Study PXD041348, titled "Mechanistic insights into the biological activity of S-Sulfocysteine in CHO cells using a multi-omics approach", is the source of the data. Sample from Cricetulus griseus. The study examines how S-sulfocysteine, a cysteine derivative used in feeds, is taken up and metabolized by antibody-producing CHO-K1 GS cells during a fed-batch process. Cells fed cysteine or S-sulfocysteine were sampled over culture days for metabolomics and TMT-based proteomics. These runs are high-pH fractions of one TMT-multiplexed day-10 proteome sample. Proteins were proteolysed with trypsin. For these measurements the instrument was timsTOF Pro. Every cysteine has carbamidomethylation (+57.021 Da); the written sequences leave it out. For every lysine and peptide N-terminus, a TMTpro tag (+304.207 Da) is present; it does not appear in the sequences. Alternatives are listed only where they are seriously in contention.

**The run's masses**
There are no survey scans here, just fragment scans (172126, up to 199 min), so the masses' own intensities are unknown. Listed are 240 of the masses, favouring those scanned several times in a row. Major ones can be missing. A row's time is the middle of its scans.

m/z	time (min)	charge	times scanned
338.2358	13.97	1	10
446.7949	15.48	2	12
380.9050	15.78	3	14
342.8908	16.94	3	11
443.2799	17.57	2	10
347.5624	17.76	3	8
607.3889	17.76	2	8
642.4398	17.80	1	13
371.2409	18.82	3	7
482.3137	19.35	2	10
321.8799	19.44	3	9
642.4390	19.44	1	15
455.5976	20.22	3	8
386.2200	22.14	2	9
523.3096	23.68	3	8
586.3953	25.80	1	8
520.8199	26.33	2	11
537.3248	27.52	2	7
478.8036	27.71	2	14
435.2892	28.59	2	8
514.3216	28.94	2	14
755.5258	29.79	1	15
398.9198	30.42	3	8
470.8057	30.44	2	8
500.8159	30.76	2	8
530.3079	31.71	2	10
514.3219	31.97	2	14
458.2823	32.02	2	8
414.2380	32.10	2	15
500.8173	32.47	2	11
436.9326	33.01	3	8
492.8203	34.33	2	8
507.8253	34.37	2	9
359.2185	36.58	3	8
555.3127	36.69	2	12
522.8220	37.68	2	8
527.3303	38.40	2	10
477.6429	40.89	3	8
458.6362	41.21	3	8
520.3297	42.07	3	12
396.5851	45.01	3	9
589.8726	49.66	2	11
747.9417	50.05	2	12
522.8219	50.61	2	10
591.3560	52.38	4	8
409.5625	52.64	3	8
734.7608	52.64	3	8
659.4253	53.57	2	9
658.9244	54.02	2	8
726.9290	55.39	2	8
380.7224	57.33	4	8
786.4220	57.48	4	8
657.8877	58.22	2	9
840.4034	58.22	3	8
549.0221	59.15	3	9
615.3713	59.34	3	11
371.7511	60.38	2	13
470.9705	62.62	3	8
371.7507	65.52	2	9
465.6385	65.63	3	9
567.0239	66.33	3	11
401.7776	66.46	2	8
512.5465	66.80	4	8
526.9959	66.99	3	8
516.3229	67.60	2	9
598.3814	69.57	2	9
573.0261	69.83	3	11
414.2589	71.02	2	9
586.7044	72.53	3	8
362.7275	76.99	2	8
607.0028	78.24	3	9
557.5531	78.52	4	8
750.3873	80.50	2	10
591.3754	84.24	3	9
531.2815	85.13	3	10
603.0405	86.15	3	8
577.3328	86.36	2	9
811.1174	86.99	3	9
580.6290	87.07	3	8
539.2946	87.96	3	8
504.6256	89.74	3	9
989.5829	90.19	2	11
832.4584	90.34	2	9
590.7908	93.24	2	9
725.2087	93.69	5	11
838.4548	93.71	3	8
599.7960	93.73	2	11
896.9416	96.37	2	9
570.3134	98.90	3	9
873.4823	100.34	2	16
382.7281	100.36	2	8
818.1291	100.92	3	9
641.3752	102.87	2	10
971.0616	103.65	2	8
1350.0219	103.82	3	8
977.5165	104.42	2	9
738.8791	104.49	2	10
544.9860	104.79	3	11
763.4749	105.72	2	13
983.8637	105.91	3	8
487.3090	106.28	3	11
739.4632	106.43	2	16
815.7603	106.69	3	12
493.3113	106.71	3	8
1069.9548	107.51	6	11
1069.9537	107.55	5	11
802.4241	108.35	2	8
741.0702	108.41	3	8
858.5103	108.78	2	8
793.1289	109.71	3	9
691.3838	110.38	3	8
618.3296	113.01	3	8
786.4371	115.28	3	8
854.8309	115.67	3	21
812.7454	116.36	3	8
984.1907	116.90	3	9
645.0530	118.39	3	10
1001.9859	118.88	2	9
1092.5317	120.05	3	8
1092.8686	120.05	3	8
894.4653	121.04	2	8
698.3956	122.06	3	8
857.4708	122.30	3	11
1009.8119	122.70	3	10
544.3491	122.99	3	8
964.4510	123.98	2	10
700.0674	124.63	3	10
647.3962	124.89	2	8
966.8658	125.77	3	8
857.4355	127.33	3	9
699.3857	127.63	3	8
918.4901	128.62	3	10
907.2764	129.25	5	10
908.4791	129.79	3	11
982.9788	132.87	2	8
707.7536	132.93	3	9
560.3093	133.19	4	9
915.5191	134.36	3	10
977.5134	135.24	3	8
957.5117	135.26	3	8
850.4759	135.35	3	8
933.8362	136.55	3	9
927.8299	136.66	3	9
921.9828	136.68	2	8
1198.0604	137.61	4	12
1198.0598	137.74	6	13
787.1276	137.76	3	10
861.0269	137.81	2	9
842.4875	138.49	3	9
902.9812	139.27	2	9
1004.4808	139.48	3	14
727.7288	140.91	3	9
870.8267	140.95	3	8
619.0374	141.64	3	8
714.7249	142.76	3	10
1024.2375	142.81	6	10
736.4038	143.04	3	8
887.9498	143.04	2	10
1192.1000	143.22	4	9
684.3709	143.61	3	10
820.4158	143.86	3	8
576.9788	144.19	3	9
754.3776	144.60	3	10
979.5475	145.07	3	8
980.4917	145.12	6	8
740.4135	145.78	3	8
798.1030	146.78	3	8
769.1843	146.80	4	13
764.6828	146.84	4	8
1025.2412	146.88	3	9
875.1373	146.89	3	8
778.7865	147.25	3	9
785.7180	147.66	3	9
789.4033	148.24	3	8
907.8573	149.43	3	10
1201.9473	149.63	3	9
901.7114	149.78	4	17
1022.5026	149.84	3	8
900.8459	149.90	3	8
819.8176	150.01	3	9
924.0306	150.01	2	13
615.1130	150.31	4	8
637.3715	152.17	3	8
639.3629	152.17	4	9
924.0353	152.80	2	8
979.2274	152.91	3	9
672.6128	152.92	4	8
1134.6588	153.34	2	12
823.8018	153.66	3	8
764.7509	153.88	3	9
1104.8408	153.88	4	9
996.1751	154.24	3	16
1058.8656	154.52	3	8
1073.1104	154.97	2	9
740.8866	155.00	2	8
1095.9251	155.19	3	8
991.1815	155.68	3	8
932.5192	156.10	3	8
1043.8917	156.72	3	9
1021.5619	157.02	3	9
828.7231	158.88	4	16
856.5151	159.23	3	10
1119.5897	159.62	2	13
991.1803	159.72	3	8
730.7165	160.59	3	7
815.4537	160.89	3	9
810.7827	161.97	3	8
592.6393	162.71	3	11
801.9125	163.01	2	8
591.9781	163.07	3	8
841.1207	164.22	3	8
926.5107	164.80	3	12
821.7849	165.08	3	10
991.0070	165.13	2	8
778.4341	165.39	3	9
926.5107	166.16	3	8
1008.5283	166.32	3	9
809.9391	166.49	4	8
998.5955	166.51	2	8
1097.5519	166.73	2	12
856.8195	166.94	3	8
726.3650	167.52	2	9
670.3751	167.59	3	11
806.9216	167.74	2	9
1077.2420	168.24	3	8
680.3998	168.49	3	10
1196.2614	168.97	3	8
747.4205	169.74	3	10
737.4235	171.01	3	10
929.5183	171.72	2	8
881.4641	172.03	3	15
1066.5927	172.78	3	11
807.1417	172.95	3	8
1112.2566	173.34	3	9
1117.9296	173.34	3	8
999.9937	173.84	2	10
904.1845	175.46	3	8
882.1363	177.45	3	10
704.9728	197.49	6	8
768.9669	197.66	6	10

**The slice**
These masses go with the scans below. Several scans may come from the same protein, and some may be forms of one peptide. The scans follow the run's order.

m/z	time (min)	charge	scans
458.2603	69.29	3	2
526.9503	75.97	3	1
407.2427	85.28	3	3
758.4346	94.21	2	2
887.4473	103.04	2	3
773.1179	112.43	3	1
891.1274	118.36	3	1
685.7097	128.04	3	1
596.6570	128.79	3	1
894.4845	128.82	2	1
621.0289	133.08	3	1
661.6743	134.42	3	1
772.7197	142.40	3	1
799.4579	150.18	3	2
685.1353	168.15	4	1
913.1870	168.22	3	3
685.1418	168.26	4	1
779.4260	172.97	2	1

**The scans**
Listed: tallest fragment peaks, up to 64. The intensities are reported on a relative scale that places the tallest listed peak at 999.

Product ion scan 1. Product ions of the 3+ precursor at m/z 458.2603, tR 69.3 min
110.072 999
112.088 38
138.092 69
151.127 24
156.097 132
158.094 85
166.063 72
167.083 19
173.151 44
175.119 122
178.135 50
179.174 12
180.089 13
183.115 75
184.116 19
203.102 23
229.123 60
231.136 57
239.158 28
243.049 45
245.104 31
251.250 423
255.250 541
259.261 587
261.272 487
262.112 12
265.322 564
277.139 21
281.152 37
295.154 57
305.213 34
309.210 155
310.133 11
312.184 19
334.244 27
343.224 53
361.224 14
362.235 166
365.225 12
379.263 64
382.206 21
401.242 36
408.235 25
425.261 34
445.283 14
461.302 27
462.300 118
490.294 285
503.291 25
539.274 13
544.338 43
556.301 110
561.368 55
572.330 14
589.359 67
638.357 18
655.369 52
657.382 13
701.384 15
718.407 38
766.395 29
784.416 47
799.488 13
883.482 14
Best candidate: GQVEVMLHR
Certainty: 99%
Source protein: Alpha-mannosidase (Man2b2, A0A8C2MGN8)
Labelled peaks: imm. H at 110.072; imm. R-NH3 at 112.088; y1-NH3 at 158.094; y1 at 175.119; y2-NH3 at 295.154; cleaved tag at 305.213; a1 at 334.244; b1 at 362.235; y3-NH3 at 408.235; y3 at 425.261; a2 at 462.300; b2 at 490.294; y4-NH3 at 539.274; y4 at 556.301; a3 at 561.368; b3-NH3 at 572.330; b3 at 589.359; y5 at 655.369; b4-NH3 at 701.384; b4 at 718.407; y6-H2O at 766.395; y6 at 784.416; y7 at 883.482

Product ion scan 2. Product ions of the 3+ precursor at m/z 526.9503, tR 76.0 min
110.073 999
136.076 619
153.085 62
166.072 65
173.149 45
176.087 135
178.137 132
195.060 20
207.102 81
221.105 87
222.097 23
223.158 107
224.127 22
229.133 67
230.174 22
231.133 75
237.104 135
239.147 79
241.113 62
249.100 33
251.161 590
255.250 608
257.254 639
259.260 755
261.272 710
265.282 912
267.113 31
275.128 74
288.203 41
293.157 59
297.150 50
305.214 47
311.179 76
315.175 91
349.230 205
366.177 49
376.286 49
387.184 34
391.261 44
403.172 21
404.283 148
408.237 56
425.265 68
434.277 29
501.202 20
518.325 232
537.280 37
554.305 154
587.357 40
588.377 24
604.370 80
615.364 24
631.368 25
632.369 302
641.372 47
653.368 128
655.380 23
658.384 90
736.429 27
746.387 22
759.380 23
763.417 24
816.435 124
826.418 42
Best candidate: VNNMYVEHLR
Certainty: 99%
Source protein: Alpha-mannosidase (Man2b2, A0A8C2MGN8)
Labelled peaks: imm. H at 110.073; imm. Y at 136.076; y2 at 288.203; cleaved tag at 305.214; int(VEH) at 366.177; a1 at 376.286; b1 at 404.283; y3-NH3 at 408.237; y3 at 425.265; b2 at 518.325; y4-NH3 at 537.280; y4 at 554.305; a3 at 604.370; b3 at 632.369; y5 at 653.368; b4-NH3 at 746.387; b4 at 763.417; y6 at 816.435

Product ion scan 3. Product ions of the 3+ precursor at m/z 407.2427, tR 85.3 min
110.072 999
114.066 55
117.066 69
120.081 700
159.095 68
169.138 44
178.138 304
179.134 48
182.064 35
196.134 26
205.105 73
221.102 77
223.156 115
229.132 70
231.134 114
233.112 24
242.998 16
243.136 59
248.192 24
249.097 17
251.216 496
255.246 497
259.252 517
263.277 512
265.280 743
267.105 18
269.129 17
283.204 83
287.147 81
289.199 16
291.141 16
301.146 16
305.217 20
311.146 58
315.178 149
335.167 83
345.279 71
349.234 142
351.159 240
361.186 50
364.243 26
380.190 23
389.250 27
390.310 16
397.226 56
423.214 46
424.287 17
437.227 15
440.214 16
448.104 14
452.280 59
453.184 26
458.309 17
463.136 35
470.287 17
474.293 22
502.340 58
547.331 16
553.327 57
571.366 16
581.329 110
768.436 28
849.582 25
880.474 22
Best candidate: FEHLLTR
Certainty: 85%
Close rivals: anything else - 15%
Source protein: 26S proteasome non-ATPase regulatory subunit 5 (Psmd5, A0A8C2LA61)
Labelled peaks: imm. H at 110.072; imm. F at 120.081; cleaved tag at 305.217; int(EHL) at 380.190; y3 at 389.250; a1 at 424.287; b1 at 452.280; y4 at 502.340; a2 at 553.327; b2 at 581.329; y6 at 768.436

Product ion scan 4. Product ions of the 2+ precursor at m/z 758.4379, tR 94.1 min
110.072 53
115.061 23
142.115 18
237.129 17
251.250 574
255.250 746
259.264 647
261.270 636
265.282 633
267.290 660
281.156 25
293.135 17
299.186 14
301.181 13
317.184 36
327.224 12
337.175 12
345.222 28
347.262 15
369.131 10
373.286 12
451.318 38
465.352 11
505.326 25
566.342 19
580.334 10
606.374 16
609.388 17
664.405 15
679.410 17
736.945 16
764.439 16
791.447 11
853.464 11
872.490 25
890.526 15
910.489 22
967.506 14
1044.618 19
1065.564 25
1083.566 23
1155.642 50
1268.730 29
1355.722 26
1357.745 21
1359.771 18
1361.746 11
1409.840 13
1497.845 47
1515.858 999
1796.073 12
Best candidate: SLTGTWDK
Certainty: 90%
Source protein: Alpha-mannosidase (Man2b2, A0A8C2MGN8)
Labelled peaks: y1 at 451.318; b2 at 505.326; y2 at 566.342; b3 at 606.374; b5 at 764.439; y4 at 853.464; y5 at 910.489; parent at 1515.858

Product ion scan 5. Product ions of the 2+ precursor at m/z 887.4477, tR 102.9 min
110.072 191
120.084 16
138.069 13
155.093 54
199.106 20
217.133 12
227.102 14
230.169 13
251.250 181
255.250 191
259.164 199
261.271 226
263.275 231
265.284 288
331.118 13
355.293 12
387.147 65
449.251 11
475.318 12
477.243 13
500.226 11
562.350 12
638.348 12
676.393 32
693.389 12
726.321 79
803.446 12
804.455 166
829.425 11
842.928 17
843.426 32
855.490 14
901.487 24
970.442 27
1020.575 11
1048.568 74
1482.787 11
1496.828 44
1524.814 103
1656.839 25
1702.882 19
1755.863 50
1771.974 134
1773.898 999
Best candidate: GISNQPFPELHCA
Certainty: 99%
Source protein: 26S proteasome non-ATPase regulatory subunit 5 (Psmd5, A0A8C2LA61)
Labelled peaks: imm. H at 110.072; y3 at 387.147; b2 at 475.318; int(PELH) at 477.243; y4 at 500.226; b3 at 562.350; b4 at 676.393; y6 at 726.321; b5 at 804.455; b12(2+) at 842.928; b12(2+) isotope at 843.426; y8 at 970.442; a7 at 1020.575; b7 at 1048.568; b11 at 1524.814

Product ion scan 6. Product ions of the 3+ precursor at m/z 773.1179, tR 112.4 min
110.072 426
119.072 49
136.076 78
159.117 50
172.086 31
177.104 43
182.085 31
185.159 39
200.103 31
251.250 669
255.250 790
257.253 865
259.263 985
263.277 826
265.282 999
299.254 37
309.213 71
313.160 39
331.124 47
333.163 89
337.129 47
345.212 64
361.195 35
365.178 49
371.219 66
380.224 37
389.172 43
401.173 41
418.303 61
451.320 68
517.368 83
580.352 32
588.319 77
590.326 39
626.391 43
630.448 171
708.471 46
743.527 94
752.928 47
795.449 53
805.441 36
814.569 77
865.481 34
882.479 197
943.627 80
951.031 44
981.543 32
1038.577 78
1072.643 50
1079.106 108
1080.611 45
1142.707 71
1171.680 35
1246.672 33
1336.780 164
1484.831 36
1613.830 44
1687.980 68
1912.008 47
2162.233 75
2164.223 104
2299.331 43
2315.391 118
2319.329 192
Best candidate: LVLLAEQAHGVSSQEK
Certainty: 99%
Source protein: Alpha-mannosidase (Man2b2, A0A8C2MGN8)
Labelled peaks: imm. H at 110.072; b1 at 418.303; y1 at 451.320; b2 at 517.368; y2 at 580.352; y8(2+) at 588.319; b3 at 630.448; b4 at 743.527; y4 at 795.449; b5 at 814.569; y5 at 882.479; b6 at 943.627; y6 at 981.543; y7 at 1038.577; b8 at 1142.707; y9 at 1246.672; b10 at 1336.780

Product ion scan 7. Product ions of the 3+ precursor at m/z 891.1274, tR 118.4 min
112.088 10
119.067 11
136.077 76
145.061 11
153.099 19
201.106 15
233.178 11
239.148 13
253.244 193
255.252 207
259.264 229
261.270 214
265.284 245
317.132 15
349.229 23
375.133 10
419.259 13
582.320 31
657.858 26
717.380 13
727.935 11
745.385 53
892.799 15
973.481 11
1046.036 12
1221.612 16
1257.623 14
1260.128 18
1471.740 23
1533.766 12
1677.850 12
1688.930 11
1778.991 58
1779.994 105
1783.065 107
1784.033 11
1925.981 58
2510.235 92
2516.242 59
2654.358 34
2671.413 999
Best candidate: NYYPMVQSAFIEDDKSR
Certainty: 90%
Source protein: Alpha-mannosidase (Man2b2, A0A8C2MGN8)
Labelled peaks: imm. R-NH3 at 112.088; imm. Y at 136.077; b1 at 419.259; b2 at 582.320; a3 at 717.380; b3 at 745.385; b5 at 973.481

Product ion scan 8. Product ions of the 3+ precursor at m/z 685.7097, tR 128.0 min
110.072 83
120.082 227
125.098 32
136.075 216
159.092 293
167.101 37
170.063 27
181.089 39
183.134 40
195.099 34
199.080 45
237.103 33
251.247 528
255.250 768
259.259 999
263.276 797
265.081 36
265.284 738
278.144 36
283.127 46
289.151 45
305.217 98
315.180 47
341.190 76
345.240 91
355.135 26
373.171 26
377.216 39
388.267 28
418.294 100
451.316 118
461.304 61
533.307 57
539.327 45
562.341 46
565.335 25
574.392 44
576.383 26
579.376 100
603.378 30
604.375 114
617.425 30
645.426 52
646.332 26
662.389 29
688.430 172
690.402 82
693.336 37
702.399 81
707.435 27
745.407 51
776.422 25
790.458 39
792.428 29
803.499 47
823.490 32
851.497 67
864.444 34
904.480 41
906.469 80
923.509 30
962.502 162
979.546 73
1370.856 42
Best candidate: LWWDGVASEQQK
Certainty: 99%
Source protein: Alpha-mannosidase (Man2b2, A0A8C2MGN8)
Labelled peaks: imm. W at 159.092; b1 at 418.294; y1 at 451.316; a2 at 576.383; y2 at 579.376; b2 at 604.375; y3-NH3 at 690.402; y3 at 707.435; b3 at 790.458; y5 at 923.509; b5 at 962.502

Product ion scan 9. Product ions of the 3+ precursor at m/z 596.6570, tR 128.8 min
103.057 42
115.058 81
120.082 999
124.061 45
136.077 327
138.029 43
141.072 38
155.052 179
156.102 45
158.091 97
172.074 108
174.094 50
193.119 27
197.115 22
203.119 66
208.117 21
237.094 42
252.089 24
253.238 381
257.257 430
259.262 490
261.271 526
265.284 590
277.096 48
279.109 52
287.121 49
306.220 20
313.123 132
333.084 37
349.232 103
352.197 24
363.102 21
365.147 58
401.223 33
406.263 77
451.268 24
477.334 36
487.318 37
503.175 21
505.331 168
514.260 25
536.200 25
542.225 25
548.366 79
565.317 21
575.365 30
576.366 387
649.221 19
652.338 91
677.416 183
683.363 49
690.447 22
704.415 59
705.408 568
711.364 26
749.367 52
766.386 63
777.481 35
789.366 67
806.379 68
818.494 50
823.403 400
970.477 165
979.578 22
Best candidate: TVAEIFGNSNYLR
Certainty: 99%
Source protein: 26S proteasome non-ATPase regulatory subunit 5 (Psmd5, A0A8C2LA61)
Labelled peaks: imm. F at 120.082; imm. Y at 136.077; y1-NH3 at 158.091; int(SNY) at 365.147; b1 at 406.263; y3 at 451.268; a2 at 477.334; b2-H2O at 487.318; b2 at 505.331; a3 at 548.366; y4 at 565.317; b3 at 576.366; y5 at 652.338; a4 at 677.416; b4 at 705.408; y6-NH3 at 749.367; y6 at 766.386; y7-NH3 at 806.379; b5 at 818.494; y7 at 823.403; y8 at 970.477

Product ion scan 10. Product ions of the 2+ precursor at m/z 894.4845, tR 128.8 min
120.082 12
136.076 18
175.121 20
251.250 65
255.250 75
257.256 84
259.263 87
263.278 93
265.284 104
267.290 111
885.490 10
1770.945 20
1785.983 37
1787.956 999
Best candidate: TVAEIFGNSNYLR
Certainty: 60%
Close rivals: anything else - 40%
Source protein: 26S proteasome non-ATPase regulatory subunit 5 (Psmd5, A0A8C2LA61), if the peptide is right
Labelled peaks: imm. F at 120.082; imm. Y at 136.076; y1 at 175.121; parent-H2O(2+) at 885.490; parent at 1787.956

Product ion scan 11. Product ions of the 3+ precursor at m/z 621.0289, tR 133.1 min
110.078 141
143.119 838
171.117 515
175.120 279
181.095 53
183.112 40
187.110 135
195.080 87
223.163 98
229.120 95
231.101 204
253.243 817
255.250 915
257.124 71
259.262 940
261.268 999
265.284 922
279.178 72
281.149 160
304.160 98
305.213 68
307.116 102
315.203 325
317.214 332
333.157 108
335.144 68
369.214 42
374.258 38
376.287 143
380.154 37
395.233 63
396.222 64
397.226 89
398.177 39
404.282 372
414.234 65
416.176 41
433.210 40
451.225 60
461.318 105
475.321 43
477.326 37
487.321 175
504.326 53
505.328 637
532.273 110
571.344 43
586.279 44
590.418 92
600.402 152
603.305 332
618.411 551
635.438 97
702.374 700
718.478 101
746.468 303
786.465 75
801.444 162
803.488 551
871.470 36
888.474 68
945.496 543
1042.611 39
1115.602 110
Best candidate: VTLQGLGSVVAVEER
Certainty: 99%
Source protein: Alpha-mannosidase (Man2b2, A0A8C2MGN8)
Labelled peaks: y1 at 175.120; y2 at 304.160; cleaved tag at 305.213; a1 at 376.287; b1 at 404.282; y3-NH3 at 416.176; b2-H2O at 487.321; b2 at 505.328; y4 at 532.273; y5-NH3 at 586.279; a3 at 590.418; b3-H2O at 600.402; y5 at 603.305; b3 at 618.411; y6 at 702.374; a4 at 718.478; b4 at 746.468; b5-NH3 at 786.465; y7 at 801.444; b5 at 803.488; y8 at 888.474; y9 at 945.496; b8-H2O at 1042.611; y11 at 1115.602

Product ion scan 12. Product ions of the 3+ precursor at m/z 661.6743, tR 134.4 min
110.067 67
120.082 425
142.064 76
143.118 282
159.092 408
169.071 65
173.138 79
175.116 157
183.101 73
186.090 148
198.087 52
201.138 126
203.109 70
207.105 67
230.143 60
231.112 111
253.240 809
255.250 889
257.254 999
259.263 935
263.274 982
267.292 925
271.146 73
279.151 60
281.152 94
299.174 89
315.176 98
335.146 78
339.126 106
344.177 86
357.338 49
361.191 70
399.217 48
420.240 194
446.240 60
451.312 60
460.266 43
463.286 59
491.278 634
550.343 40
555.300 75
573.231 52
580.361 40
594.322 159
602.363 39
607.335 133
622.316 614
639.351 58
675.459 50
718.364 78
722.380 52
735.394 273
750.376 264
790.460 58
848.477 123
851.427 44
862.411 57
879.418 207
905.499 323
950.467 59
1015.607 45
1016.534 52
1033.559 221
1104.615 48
Best candidate: DAMQEAQGLQFVWR
Certainty: 99%
Source protein: Alpha-mannosidase (Man2b2, A0A8C2MGN8)
Labelled peaks: imm. F at 120.082; imm. W at 159.092; y1 at 175.116; b1 at 420.240; int(GLQF) at 446.240; y3 at 460.266; a2 at 463.286; b2 at 491.278; a3 at 594.322; y4 at 607.335; b3 at 622.316; y5-NH3 at 718.364; a4 at 722.380; y5 at 735.394; b4 at 750.376; y6 at 848.477; a5 at 851.427; b5 at 879.418; y7 at 905.499; y8-NH3 at 1016.534; y8 at 1033.559

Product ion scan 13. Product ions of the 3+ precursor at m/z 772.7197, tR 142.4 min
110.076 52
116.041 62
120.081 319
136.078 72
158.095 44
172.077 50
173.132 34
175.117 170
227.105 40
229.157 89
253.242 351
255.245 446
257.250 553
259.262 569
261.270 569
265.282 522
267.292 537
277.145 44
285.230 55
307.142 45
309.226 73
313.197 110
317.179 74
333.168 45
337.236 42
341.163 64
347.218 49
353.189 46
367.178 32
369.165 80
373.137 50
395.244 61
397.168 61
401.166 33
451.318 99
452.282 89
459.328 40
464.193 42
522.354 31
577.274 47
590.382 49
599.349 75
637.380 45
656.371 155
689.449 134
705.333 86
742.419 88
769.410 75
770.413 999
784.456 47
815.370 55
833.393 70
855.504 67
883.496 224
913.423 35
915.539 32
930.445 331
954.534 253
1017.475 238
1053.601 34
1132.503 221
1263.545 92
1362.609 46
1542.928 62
Best candidate: FFGNLAVMDSPQQICER
Certainty: 99%
Source protein: 26S proteasome non-ATPase regulatory subunit 5 (Psmd5, A0A8C2LA61)
Labelled peaks: imm. F at 120.081; y1 at 175.117; b1 at 452.282; y3 at 464.193; y4 at 577.274; b2 at 599.349; b3 at 656.371; y5 at 705.333; a4 at 742.419; b4 at 770.413; y6 at 833.393; a5 at 855.504; b5 at 883.496; y7-NH3 at 913.423; y7 at 930.445; b6 at 954.534; y8 at 1017.475; b7 at 1053.601; y9 at 1132.503; y10 at 1263.545; y11 at 1362.609

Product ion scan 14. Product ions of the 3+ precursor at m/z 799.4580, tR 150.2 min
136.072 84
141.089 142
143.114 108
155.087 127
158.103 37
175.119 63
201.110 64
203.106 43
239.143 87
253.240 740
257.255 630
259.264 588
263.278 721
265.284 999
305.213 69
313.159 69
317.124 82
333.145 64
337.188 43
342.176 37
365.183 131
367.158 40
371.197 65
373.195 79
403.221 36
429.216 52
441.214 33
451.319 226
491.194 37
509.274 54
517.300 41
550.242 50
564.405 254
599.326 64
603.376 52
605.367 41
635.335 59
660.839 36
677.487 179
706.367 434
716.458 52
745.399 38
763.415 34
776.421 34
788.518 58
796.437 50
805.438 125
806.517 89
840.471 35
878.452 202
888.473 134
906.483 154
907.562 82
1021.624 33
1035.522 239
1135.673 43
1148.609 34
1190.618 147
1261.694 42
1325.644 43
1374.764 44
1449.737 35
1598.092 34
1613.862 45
Best candidate: NSEAVTEILNNTELLK
Certainty: 99%
Source protein: 26S proteasome non-ATPase regulatory subunit 5 (Psmd5, A0A8C2LA61)
Labelled peaks: cleaved tag at 305.213; int(LNN) at 342.176; y1 at 451.319; y2 at 564.405; b3 at 635.335; y3 at 677.487; b4 at 706.367; y4-H2O at 788.518; b5 at 805.438; y4 at 806.517; b6-H2O at 888.473; b6 at 906.483; y5 at 907.562; y6 at 1021.624; b7 at 1035.522; y7 at 1135.673; b8 at 1148.609; b9 at 1261.694

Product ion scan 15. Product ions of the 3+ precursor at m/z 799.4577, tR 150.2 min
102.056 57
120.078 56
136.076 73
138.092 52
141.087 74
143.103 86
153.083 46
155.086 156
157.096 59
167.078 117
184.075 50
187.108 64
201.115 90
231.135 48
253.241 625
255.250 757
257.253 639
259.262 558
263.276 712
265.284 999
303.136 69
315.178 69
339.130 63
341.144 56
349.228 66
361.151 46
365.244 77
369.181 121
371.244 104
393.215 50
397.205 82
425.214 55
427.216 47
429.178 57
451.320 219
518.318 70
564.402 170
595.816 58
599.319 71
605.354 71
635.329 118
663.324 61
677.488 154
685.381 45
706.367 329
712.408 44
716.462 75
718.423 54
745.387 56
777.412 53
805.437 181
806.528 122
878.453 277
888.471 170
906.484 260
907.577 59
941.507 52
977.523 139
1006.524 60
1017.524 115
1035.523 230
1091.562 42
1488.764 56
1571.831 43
The same precursor as scan 14 and at about the same time. Shared peaks include scan 14's b5, b6, b7, y1, y2, y3, y4 and y5.
Best candidate: NSEAVTEILNNTELLK
Certainty: 99%
Source protein: 26S proteasome non-ATPase regulatory subunit 5 (Psmd5, A0A8C2LA61)
Labelled peaks: imm. E at 102.056; y1 at 451.320; y2 at 564.402; b3 at 635.329; y3 at 677.488; b4 at 706.367; b5 at 805.437; y4 at 806.528; b6-H2O at 888.471; b6 at 906.484; y5 at 907.577; b7-H2O at 1017.524; b7 at 1035.523

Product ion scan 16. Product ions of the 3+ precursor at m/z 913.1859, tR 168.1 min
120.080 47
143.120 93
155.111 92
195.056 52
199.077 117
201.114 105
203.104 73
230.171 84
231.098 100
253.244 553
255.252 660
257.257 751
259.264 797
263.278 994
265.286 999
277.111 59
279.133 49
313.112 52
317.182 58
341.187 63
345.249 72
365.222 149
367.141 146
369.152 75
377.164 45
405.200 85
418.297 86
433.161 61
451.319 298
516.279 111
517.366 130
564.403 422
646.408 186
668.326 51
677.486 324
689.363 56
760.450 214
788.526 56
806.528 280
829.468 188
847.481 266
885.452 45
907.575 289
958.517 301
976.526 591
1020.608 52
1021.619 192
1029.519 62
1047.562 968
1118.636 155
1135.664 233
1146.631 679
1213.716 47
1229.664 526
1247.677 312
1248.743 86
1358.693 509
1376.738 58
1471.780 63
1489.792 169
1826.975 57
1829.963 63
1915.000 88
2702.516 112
Against scan 14, this peptide measures about 341.18 Da heavier. Recurring here: scan 14's y1, y2, y3, y4, y5, y6 and y7. Moved by the same mass: that scan's b3 to 976.526 (b6 here), b4 to 1047.562 (b7 here), b5 to 1146.631 (b8 here), b6 to 1247.677 (b9 here), b8 to 1489.792 (b11 here).
Best candidate: IVENSEAVTEILNNTELLK
Certainty: 99%
Source protein: 26S proteasome non-ATPase regulatory subunit 5 (Psmd5, A0A8C2LA61)
Labelled peaks: int(TE-CO) at 203.104; int(TE) at 231.098; b1 at 418.297; y1 at 451.319; b2 at 517.366; y2 at 564.403; b3 at 646.408; y3 at 677.486; b4 at 760.450; y4-H2O at 788.526; y4 at 806.528; b5-H2O at 829.468; b5 at 847.481; y5 at 907.575; b6-H2O at 958.517; b6 at 976.526; y6 at 1021.619; b7 at 1047.562; y7-NH3 at 1118.636; y7 at 1135.664; b8 at 1146.631; b9-H2O at 1229.664; b9 at 1247.677; y8 at 1248.743; b11-H2O at 1471.780; b11 at 1489.792; b15-NH3 at 1915.000

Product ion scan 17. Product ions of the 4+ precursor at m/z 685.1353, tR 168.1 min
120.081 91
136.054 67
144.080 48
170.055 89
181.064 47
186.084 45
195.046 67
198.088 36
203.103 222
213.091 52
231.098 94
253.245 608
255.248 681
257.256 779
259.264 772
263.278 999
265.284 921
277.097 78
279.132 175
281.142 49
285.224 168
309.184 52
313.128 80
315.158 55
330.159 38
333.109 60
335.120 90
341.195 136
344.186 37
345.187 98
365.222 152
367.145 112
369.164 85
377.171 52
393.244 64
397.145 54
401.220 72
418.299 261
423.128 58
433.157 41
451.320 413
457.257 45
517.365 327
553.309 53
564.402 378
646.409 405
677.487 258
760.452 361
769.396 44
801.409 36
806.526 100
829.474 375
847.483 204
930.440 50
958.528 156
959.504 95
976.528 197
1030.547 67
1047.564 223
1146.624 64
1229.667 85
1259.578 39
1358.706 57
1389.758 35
Same neutral mass as scan 16, at another charge and at about the same time. Recurring here: scan 16's b5, b6, b7, b8, y1, y2, y3 and y4.
Best candidate: IVENSEAVTEILNNTELLK
Certainty: 90%
Source protein: 26S proteasome non-ATPase regulatory subunit 5 (Psmd5, A0A8C2LA61)
Labelled peaks: b1 at 418.299; y1 at 451.320; b2 at 517.365; y2 at 564.402; b3 at 646.409; y3 at 677.487; b4 at 760.452; y4 at 806.526; b5-H2O at 829.474; b5 at 847.483; b6-NH3 at 959.504; b6 at 976.528; b7-NH3 at 1030.547; b7 at 1047.564; b8 at 1146.624; b9-H2O at 1229.667; b10-H2O at 1358.706

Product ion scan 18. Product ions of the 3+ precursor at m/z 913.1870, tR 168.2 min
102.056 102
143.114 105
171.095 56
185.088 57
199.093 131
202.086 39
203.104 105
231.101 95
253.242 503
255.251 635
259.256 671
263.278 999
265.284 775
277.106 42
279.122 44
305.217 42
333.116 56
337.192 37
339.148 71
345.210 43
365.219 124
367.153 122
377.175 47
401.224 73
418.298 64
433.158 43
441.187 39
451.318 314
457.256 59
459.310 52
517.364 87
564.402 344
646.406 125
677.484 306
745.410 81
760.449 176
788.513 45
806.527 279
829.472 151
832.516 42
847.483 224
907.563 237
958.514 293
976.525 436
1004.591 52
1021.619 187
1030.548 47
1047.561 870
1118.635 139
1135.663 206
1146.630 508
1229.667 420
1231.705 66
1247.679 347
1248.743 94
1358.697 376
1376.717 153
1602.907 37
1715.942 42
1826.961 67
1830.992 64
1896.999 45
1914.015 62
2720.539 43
Same precursor as scan 16 and at about the same time. Recurring here: scan 16's b9, y1, y2, y3, y4, y6, y7 and y8.
Best candidate: IVENSEAVTEILNNTELLK
Certainty: 99%
Source protein: 26S proteasome non-ATPase regulatory subunit 5 (Psmd5, A0A8C2LA61)
Labelled peaks: imm. E at 102.056; b1 at 418.298; y1 at 451.318; b2 at 517.364; y2 at 564.402; b3 at 646.406; y3 at 677.484; b4 at 760.449; y4-H2O at 788.513; y4 at 806.527; b5-H2O at 829.472; b5 at 847.483; b6-H2O at 958.514; b6 at 976.525; y6-NH3 at 1004.591; y6 at 1021.619; b7 at 1047.561; y7-NH3 at 1118.635; y7 at 1135.663; b8 at 1146.630; b9-H2O at 1229.667; b9 at 1247.679; y8 at 1248.743; b10-H2O at 1358.697; b10 at 1376.717; b15-H2O at 1914.015

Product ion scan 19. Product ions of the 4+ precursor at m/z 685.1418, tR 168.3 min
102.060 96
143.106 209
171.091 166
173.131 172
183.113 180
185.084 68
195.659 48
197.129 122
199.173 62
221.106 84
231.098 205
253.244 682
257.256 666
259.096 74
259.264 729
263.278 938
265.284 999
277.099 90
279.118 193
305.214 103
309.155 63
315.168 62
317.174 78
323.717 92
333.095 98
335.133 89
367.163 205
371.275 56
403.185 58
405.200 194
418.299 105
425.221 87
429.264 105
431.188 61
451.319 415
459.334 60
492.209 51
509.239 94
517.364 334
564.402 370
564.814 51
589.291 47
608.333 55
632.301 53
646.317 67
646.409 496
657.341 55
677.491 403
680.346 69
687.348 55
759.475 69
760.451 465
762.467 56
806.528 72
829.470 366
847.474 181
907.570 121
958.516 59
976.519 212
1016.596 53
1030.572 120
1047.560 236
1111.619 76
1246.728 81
Same neutral mass as scan 18, at another charge and at about the same time. Shared peaks include that scan's b4, b5, b6, b7, y1, y2, y3 and y4.
Best candidate: IVENSEAVTEILNNTELLK
Certainty: 99%
Source protein: 26S proteasome non-ATPase regulatory subunit 5 (Psmd5, A0A8C2LA61)
Labelled peaks: cleaved tag at 305.214; b1 at 418.299; y1 at 451.319; b2 at 517.364; y2 at 564.402; b3 at 646.409; y3 at 677.491; b4 at 760.451; y4 at 806.528; b5-H2O at 829.470; b5 at 847.474; y5 at 907.570; b6-H2O at 958.516; b6 at 976.519; b7 at 1047.560

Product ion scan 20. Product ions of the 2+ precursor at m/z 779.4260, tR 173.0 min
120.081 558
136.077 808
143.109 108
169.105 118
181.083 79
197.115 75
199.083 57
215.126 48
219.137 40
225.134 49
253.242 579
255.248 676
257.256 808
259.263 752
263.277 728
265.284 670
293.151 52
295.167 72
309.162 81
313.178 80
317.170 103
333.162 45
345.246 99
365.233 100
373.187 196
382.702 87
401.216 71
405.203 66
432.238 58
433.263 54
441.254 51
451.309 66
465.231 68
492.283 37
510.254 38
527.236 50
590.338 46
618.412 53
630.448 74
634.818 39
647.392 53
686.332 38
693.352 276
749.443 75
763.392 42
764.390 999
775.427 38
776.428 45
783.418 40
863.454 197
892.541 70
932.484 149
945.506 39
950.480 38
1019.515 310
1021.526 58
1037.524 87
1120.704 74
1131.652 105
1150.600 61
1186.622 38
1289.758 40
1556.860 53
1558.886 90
Best candidate: CLDAVSSLLYL
Certainty: 99%
Source protein: 26S proteasome non-ATPase regulatory subunit 5 (Psmd5, A0A8C2LA61)
Labelled peaks: imm. Y at 136.077; y2 at 295.167; b3 at 693.352; b4 at 764.390; b5 at 863.454; b6-H2O at 932.484; b6 at 950.480; b7-H2O at 1019.515; b7 at 1037.524; b8 at 1150.600

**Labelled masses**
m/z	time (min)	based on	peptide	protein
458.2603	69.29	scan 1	GQVEVMLHR	Man2b2
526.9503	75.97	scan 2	VNNMYVEHLR	Man2b2
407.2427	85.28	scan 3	FEHLLTR	Psmd5
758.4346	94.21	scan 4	SLTGTWDK	Man2b2
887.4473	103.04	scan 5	GISNQPFPELHCA	Psmd5
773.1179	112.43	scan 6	LVLLAEQAHGVSSQEK	Man2b2
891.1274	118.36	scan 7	NYYPMVQSAFIEDDKSR	Man2b2
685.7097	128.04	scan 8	LWWDGVASEQQK	Man2b2
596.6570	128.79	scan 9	TVAEIFGNSNYLR	Psmd5
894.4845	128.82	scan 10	TVAEIFGNSNYLR (uncertain)	Psmd5, if the peptide is right
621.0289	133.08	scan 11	VTLQGLGSVVAVEER	Man2b2
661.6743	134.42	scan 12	DAMQEAQGLQFVWR	Man2b2
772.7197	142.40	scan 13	FFGNLAVMDSPQQICER	Psmd5
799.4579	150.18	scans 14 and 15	NSEAVTEILNNTELLK	Psmd5
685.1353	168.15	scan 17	IVENSEAVTEILNNTELLK	Psmd5
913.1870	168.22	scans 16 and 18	IVENSEAVTEILNNTELLK	Psmd5
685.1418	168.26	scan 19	IVENSEAVTEILNNTELLK	Psmd5
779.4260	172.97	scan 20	CLDAVSSLLYL	Psmd5

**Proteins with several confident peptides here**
- Scans 1, 2, 4, 6, 7, 8, 11 and 12: 8 peptides of Alpha-mannosidase (Man2b2, A0A8C2MGN8). These scans cover residues 82-93, 182-195, 431-440, 749-790 and 934-956 of its 1006 residues.
- Scans 3, 5, 9, 13, 14, 15, 16, 17, 18, 19 and 20: 7 peptides of 26S proteasome non-ATPase regulatory subunit 5 (Psmd5, A0A8C2LA61). These scans cover residues 110-128, 276-292, 339-345, 361-371, 401-413 and 468-480 of its 504 residues. Scan 10 may belong here too.